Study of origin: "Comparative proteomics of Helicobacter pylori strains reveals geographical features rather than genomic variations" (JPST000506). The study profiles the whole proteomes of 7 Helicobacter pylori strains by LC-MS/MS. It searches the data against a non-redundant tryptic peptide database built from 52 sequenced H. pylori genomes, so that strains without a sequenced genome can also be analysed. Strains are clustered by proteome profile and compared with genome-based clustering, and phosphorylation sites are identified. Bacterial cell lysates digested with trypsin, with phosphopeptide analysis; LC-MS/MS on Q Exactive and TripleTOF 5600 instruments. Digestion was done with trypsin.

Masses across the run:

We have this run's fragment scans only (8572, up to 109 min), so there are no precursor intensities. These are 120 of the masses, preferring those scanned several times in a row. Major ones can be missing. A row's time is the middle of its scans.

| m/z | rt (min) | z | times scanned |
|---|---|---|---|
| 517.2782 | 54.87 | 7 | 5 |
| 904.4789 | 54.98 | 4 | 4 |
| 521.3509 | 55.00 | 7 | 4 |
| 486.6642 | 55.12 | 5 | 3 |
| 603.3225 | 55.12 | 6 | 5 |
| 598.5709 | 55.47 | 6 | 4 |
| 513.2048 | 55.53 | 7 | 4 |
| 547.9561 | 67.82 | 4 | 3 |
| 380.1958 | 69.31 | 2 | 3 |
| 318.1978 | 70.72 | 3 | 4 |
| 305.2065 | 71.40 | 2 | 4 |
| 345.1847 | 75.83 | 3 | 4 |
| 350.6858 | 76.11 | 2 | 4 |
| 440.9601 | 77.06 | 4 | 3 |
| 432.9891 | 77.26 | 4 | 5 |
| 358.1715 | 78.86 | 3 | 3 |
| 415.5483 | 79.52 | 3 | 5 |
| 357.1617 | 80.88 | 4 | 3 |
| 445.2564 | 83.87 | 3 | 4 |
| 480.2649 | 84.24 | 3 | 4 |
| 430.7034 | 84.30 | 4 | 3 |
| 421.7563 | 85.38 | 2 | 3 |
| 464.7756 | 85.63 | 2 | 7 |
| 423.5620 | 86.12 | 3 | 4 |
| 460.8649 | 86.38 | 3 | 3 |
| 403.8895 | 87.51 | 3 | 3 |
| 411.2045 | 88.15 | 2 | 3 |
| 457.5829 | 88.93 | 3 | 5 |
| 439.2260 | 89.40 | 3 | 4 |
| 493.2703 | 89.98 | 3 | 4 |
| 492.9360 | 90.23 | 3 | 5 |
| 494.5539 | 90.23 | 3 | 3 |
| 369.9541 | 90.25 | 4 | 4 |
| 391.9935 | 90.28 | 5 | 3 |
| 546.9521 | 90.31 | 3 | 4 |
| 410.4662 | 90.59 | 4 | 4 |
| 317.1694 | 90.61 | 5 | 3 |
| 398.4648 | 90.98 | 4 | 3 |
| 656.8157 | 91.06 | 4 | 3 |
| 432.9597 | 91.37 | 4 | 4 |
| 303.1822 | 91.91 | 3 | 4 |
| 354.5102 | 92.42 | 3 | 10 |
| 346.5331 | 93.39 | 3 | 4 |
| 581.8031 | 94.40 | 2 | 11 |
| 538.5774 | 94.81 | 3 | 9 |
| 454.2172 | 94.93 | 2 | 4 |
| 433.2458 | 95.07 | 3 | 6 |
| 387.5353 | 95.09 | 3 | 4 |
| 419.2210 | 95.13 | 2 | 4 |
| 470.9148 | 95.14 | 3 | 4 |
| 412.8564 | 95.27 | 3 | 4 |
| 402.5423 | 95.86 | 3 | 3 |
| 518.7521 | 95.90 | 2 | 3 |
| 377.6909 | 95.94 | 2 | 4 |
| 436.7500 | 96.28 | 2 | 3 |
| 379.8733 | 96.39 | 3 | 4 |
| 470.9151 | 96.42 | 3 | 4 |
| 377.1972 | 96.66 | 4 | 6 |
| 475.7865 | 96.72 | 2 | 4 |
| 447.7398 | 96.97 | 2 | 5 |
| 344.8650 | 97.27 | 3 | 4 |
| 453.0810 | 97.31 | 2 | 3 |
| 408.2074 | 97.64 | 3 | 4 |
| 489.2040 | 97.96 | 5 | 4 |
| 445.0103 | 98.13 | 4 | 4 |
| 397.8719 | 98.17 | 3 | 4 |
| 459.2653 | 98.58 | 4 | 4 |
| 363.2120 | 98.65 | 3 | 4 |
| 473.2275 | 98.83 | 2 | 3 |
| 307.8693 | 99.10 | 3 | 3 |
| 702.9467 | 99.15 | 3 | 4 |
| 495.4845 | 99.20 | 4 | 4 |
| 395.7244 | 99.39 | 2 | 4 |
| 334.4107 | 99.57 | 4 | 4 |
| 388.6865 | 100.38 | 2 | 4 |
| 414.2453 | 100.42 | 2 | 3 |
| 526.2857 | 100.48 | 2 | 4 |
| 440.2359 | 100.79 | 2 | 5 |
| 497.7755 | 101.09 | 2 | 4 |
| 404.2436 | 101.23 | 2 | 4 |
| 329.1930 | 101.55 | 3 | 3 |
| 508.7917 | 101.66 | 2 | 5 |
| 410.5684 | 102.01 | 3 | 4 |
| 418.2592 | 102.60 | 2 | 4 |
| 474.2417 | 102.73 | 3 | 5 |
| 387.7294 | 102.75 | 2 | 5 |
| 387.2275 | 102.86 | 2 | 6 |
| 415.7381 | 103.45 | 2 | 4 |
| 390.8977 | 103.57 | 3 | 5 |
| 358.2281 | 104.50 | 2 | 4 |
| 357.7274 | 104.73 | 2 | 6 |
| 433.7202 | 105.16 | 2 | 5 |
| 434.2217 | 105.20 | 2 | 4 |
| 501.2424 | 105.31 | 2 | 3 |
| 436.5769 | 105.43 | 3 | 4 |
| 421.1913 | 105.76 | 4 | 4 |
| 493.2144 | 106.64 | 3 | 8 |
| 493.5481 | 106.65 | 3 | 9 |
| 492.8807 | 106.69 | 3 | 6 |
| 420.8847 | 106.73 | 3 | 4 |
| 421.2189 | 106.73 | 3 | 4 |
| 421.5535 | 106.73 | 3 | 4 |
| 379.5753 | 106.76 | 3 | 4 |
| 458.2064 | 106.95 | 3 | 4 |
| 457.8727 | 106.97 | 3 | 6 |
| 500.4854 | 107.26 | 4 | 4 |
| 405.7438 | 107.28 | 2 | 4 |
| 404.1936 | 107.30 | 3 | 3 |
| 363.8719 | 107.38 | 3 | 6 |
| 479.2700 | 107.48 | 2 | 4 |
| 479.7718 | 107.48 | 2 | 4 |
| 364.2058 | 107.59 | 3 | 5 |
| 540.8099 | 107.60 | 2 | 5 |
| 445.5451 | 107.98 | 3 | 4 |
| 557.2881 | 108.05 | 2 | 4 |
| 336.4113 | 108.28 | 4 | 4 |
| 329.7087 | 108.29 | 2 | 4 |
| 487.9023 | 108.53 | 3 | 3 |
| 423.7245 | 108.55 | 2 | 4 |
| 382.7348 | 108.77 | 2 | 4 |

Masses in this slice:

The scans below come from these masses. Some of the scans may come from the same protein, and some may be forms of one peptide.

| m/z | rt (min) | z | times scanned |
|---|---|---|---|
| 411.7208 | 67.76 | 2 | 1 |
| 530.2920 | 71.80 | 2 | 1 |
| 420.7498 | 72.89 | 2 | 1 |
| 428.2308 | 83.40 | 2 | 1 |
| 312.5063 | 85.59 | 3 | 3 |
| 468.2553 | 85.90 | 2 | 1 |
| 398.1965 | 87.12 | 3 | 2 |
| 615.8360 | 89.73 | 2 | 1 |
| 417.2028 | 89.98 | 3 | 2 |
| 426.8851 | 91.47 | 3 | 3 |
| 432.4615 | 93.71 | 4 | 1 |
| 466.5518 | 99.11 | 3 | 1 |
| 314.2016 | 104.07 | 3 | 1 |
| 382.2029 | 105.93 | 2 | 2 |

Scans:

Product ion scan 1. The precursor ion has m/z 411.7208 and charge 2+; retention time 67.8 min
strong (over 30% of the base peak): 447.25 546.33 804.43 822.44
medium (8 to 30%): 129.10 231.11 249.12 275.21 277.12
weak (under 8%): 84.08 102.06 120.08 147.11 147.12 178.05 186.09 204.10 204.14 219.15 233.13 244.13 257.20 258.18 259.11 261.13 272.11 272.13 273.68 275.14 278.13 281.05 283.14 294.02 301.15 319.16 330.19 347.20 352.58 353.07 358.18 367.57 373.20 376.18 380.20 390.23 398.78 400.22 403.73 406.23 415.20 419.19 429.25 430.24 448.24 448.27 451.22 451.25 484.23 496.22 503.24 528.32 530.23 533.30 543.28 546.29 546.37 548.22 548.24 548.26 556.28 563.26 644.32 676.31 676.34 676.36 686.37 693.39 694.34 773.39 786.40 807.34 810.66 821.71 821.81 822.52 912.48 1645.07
Shortlist:
#1 EFVGDKK 0.99
Matched peaks:
822.44  precursor
546.33  y5
447.25  y4
275.21  y2
249.12  a2
277.12  b2
129.10  y1-H2O
358.18  b3-H2O
693.39  y6
676.34  b6
259.11  b2-H2O
530.23  b5-H2O
429.25  y4-H2O
257.20  y2-H2O
120.08  immonium F
528.32  y5-H2O
390.23  y3
415.20  b4-H2O
400.22  internal VGDK
548.24  b5
102.06  a1
258.18  y2-NH3
347.20  y6^2
419.19  internal FVGD
676.36  y6-NH3
373.20  y3-NH3

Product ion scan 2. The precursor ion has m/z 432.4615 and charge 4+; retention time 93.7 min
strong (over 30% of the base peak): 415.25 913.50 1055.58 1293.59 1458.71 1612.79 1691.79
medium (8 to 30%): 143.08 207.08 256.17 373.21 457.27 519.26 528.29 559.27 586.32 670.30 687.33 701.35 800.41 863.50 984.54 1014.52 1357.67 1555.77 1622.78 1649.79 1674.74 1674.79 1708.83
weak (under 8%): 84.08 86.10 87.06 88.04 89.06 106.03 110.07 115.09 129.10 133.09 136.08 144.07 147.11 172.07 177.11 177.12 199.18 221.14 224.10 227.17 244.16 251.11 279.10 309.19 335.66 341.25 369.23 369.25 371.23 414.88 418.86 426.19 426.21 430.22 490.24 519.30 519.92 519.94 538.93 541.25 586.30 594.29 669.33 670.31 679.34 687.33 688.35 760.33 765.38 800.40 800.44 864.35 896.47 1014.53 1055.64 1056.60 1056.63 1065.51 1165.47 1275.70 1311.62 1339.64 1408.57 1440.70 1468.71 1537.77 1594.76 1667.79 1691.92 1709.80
Shortlist:
#1 NGPTDIDRRPSNC(cam)PK 0.45
#2 other 0.55
Matched peaks:
1458.71  y12
1612.79  y14
519.26  y13^3
1555.77  y13
1357.67  y11
86.10  immonium L/I
414.88  y10^3
1537.77  y13-H2O
1014.53  y8
1440.70  y12-H2O
129.10  y1-H2O
251.11  y4-NH3^2
679.34  y11^2
1339.64  y11-H2O
144.07  a2
1594.76  y14-H2O
244.16  y2
147.11  y1
172.07  b2
426.21  b8-H2O^2

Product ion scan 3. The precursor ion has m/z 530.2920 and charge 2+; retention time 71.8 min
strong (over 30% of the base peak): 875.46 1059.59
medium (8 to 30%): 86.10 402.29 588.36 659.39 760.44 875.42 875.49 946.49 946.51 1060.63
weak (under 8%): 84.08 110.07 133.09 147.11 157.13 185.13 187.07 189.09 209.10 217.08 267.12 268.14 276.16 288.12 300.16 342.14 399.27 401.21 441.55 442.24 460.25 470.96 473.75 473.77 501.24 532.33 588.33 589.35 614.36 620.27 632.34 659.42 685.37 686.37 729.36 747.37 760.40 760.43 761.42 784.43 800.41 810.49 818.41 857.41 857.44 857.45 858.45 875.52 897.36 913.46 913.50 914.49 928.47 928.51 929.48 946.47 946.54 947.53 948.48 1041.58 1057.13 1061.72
Shortlist:
#1 IADTAGRVEK 0.99
Matched peaks:
875.46  y8
659.39  y6
946.49  y9
588.36  y5
760.43  y7
300.16  b3
157.13  a2
473.75  y9^2
913.46  b9
185.13  b2
929.48  y9-NH3
401.21  b4
784.43  b8
857.45  y8-H2O
288.12  internal ADT
276.16  y2
685.37  b7
928.47  y9-H2O

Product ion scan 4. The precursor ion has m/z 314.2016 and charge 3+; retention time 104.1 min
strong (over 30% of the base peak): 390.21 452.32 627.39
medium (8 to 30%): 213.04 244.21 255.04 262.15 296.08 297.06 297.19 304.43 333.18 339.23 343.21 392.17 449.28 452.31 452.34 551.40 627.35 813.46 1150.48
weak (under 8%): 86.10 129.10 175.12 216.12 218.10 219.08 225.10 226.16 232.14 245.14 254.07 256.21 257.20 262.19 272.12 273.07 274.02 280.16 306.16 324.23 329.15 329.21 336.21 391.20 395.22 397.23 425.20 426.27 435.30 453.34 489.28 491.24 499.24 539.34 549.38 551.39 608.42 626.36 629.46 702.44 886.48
Shortlist:
#1 KPLLVGASR 0.99
Matched peaks:
390.21  y4
452.32  b4
262.15  y2
339.23  b3
333.18  y3
489.28  y5
175.12  y1
245.14  y5^2
435.30  b4-NH3
608.42  b6
551.39  b5

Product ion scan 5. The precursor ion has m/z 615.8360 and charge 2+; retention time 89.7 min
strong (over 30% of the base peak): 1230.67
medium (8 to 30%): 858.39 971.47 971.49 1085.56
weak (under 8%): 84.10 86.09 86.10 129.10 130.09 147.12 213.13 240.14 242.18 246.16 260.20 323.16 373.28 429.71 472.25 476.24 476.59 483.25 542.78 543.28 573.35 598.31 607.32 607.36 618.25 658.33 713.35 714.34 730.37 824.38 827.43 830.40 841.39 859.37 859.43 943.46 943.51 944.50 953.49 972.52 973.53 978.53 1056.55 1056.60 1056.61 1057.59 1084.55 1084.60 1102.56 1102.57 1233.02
Shortlist:
#1 KEERDAEILK 0.99
Matched peaks:
1230.67  precursor
858.39  b7
971.49  b8
1085.56  y9-NH3
147.12  y1
260.20  y2
658.33  b5
1084.55  b9
830.40  a7
130.09  y1-NH3
841.39  b7-NH3
973.53  y8
373.28  y3
543.28  b4
86.09  immonium L/I
1102.57  y9
607.32  precursor-NH3^2
542.78  b9^2
429.71  b7^2

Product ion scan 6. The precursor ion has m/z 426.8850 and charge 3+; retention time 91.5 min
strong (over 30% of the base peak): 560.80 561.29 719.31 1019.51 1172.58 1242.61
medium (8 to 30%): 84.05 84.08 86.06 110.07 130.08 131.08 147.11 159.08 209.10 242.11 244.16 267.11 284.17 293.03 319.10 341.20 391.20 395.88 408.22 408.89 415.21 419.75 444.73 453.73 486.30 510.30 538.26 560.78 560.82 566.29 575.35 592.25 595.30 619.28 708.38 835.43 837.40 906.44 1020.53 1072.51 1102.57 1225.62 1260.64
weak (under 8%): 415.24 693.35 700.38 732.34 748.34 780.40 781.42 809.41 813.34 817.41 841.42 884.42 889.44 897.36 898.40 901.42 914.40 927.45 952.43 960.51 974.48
Shortlist:
#1 GTTIAHDIEH(cam)K 0.50
#2 other 0.50
Matched peaks:
1019.51  y8
560.80  y9^2
1102.57  y9-H2O
159.08  b2
110.07  immonium H
453.73  y7^2
131.08  a2
906.44  y7
242.11  b3-H2O
147.11  y1
341.20  y2
566.29  y4-NH3
809.41  b8
817.41  y6-H2O
889.44  y7-NH3

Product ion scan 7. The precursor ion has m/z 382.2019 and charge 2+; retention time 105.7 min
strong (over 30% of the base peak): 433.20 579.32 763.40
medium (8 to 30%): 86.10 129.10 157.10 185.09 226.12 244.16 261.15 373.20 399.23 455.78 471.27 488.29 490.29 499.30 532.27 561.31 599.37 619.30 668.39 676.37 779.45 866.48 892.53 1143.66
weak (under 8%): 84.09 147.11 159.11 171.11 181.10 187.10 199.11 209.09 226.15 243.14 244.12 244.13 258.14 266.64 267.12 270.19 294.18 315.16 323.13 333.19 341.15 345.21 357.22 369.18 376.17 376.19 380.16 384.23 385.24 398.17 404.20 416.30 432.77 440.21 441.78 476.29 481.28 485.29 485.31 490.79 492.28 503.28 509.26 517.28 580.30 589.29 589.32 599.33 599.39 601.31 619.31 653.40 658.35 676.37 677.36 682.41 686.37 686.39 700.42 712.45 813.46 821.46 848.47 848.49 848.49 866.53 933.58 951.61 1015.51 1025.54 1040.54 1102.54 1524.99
Shortlist:
#1 SPSFTPK 0.99
Matched peaks:
579.32  y5
763.40  precursor
676.37  y6
244.16  y2
185.09  b2
129.10  y1-H2O
561.31  y5-H2O
157.10  a2
373.20  precursor-H2O^2
345.21  y3
492.28  y4
147.11  y1
244.13  a3
226.15  y2-H2O
658.35  y6-H2O
Looks chimeric with: RLSNKPTISVGDNK, 4+, precursor 382.97. Ions: y2 261.15, b2 270.19, b3 357.22, y4 433.20, b4 471.27, y5 532.27

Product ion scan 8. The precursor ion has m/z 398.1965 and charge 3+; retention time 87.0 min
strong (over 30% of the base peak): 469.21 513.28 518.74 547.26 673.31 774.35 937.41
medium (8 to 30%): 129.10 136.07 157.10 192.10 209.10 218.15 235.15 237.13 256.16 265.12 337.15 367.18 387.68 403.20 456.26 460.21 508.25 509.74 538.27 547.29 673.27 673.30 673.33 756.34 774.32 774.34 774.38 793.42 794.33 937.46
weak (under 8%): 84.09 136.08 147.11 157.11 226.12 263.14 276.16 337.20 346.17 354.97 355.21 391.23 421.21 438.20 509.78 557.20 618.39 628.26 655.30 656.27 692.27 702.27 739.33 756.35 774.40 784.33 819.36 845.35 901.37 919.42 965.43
Shortlist:
#1 VGVYTC(cam)GTHAK 0.99
Matched peaks:
547.26  y10^2
469.21  y8^2
937.41  y8
774.35  y7
673.31  y6
513.28  y5
518.74  y9^2
136.07  immonium Y
387.68  y7^2
460.21  y8-H2O^2
157.10  b2
209.10  internal HA
509.74  y9-H2O^2
756.34  y7-H2O
218.15  y2
456.26  y4
256.16  b3
337.15  y6^2
263.14  internal VY
655.30  y6-H2O
656.27  y6-NH3
919.42  y8-H2O
147.11  y1
355.21  y3

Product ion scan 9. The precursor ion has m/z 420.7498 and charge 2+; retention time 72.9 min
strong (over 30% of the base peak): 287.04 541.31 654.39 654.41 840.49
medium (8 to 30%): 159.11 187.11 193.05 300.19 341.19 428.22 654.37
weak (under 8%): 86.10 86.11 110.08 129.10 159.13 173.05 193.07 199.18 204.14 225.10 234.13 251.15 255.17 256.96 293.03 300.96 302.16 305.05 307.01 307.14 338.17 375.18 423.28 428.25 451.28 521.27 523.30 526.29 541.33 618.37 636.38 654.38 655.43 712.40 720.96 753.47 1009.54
Shortlist:
#1 SVIISHGK 0.99
Matched peaks:
654.39  y6
840.49  precursor
541.31  y5
187.11  b2
159.11  a2
428.22  y4
300.19  b3
341.19  y3
204.14  y2
636.38  y6-H2O
129.10  y1-H2O
523.30  y5-H2O
86.10  immonium L/I
753.47  y7

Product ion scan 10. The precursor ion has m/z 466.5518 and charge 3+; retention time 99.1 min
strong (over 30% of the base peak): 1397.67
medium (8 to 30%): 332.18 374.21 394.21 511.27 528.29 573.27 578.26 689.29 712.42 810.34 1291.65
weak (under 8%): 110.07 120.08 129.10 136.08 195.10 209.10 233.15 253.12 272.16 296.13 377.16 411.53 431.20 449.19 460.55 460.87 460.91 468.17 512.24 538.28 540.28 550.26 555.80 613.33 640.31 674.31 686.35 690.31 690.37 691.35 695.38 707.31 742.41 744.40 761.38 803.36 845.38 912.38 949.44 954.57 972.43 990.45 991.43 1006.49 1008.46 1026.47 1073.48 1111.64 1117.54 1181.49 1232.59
Shortlist:
#1 KRENYQ(deam)STHSF 0.95
Matched peaks:
578.26  y5
573.27  b9^2
528.29  b4
511.27  b4-NH3
689.29  y6-H2O
1232.59  b10
110.07  immonium H
253.12  y2
460.87  precursor-NH3^3
803.36  b6-NH3
136.08  immonium Y
460.55  precursor-H2O^3
691.35  b5
707.31  y6
1008.46  b8
990.45  b8-H2O
991.43  b8-NH3

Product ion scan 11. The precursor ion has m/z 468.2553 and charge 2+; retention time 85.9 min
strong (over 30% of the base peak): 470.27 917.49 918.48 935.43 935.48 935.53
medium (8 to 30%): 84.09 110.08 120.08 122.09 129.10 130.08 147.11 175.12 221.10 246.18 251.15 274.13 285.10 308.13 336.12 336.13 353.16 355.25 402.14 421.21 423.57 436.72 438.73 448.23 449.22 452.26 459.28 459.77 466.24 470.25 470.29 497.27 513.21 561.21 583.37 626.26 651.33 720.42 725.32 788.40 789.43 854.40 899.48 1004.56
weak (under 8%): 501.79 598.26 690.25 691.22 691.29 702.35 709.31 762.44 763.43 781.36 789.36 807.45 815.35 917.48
Shortlist:
#1 QSHLPTPR 0.99
Matched peaks:
470.27  y4
720.42  y6
452.26  y4-H2O
336.13  b3-NH3
449.22  b4-NH3
175.12  y1
583.37  y5
448.23  b4-H2O
789.43  y7-H2O
353.16  b3
466.24  b4
807.45  y7

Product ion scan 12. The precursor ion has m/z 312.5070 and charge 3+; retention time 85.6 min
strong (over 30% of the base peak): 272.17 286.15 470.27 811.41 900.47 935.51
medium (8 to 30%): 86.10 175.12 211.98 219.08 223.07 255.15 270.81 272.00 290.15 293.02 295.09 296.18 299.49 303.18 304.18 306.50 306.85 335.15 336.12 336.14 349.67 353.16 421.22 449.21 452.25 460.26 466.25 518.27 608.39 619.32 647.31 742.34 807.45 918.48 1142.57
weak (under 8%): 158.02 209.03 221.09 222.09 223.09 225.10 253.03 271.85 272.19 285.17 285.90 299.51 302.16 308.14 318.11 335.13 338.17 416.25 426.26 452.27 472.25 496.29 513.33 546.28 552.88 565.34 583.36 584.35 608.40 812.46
The same neutral mass as scan 11, at another charge and at about the same time. Shared peaks include that scan's b3, b4, y1, y4, y5 and y7.
Shortlist:
#1 QSHLPTPR 0.98
Matched peaks:
935.51  precursor
470.27  y4
272.17  y2
336.14  b3-NH3
449.21  b4-NH3
306.50  precursor-H2O^3
175.12  y1
452.25  y4-H2O
353.16  b3
466.25  b4
647.31  b6-NH3
335.15  b3-H2O
807.45  y7
255.15  y2-NH3
583.36  y5
565.34  y5-H2O

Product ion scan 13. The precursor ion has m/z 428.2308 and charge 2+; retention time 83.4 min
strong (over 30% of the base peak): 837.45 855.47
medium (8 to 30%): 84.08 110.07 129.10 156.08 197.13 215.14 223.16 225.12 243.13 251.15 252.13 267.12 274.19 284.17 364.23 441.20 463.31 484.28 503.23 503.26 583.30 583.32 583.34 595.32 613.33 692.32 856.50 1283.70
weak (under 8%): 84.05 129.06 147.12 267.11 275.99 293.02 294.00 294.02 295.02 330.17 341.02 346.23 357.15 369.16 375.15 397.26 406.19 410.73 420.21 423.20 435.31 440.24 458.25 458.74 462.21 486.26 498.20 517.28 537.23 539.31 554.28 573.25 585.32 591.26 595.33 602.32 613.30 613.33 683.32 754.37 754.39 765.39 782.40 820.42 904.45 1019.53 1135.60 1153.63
Shortlist:
#1 EIESLKH 0.98
Matched peaks:
215.14  a2
484.28  y4
225.12  b2-H2O
156.08  y1
243.13  b2
441.20  b4-H2O
284.17  y2
110.07  immonium H
595.32  y5-H2O
613.33  y5
554.28  b5-H2O
397.26  y3

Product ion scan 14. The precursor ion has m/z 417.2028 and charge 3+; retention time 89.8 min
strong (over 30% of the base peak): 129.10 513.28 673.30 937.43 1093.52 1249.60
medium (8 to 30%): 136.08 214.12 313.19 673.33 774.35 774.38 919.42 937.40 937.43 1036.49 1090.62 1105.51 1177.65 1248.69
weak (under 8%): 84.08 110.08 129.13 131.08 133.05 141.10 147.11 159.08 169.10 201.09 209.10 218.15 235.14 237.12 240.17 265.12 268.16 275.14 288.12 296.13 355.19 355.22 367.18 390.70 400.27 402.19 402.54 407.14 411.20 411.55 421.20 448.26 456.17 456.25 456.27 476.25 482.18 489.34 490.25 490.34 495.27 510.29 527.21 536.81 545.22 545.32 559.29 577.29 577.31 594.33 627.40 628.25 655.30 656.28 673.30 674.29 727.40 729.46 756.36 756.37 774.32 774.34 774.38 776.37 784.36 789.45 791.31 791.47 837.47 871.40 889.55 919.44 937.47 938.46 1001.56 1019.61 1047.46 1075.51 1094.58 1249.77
Compared with scan 8, the neutral mass is about 57.02 Da heavier. The peaks in common include that scan's y1, y2, y5, y6, y7 and y8. Moved by the same mass: scan 8's b2 to 214.12, b3 to 313.19.
Shortlist:
#1 (cam)-VGVYTC(cam)GTHAK 0.90
Matched peaks:
1249.60  precursor
129.10  a1
1093.52  y10
513.28  y5
937.43  y8
774.35  y7
313.19  b3
214.12  b2
136.08  immonium Y
1036.49  y9
919.42  y8-H2O
218.15  y2
476.25  b4
559.29  b5-H2O
495.27  y5-H2O
673.30  y6
147.11  y1
756.36  y7-H2O
1075.51  y10-H2O
656.28  y6-NH3
411.20  precursor-H2O^3
296.13  internal GTH
448.26  a4
655.30  y6-H2O
577.31  b5

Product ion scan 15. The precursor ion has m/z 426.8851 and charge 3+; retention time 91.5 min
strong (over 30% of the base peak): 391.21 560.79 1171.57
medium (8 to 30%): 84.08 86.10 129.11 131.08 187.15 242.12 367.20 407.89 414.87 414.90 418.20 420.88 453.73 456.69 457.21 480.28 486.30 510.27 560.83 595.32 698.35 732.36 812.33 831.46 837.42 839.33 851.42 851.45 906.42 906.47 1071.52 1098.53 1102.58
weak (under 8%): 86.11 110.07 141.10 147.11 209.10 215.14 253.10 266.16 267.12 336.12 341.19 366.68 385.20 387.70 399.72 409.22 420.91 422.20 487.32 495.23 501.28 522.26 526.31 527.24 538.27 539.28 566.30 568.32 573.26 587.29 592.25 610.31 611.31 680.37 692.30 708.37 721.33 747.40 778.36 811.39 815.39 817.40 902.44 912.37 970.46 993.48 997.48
Shortlist:
#1 GTTIAHDIEH(cam)K 0.45
#2 GTTIAHD(cam)IEHK 0.20
#3 GTTIAHDIE(cam)HK 0.05
#4 other 0.30
Matched peaks (best match):
560.79  y9^2
510.27  y8^2
453.73  y7^2
420.88  precursor-H2O^3
1102.58  y9-H2O
418.20  y6^2
698.35  y5
86.10  immonium L/I
242.12  b3-H2O
110.07  immonium H
147.11  y1
341.19  y2
566.30  y4-NH3
817.40  y6-H2O
611.31  y10^2

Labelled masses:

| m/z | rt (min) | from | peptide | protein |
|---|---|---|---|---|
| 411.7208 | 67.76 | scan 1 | EFVGDKK | 2-oxoglutarate synthase subunit alpha (A0A0K9MSJ2) |
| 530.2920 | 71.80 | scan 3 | IADTAGRVEK | rpmE |
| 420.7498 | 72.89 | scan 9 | SVIISHGK | plsX |
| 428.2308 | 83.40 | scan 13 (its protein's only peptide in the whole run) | EIESLKH | Sodium/proline symporter (A0AB36S4X4) (rests on one peptide) |
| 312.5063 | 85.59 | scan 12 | QSHLPTPR | pgbA |
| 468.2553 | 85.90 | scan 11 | QSHLPTPR | pgbA |
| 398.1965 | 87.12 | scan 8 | VGVYTC(cam)GTHAK | a variant or close relative of pepA |
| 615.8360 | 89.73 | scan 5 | KEERDAEILK | frdA |
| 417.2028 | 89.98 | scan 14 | (cam)-VGVYTC(cam)GTHAK | a variant or close relative of pepA |
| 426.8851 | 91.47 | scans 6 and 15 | GTTIAHDIEH(cam)K (uncertain) | rpsE, if the peptide is right |
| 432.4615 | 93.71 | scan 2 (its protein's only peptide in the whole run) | NGPTDIDRRPSNC(cam)PK (only a guess) | TonB-dependent receptor (A0A1Q9JC68), if the peptide is right (rests on one peptide) |
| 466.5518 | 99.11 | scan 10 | KRENYQ(deam)STHSF | hypB |
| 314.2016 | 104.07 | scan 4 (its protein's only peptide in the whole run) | KPLLVGASR | folP (rests on one peptide) |
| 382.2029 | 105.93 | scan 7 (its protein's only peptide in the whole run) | SPSFTPK | a variant or close relative of ppk (rests on one peptide) |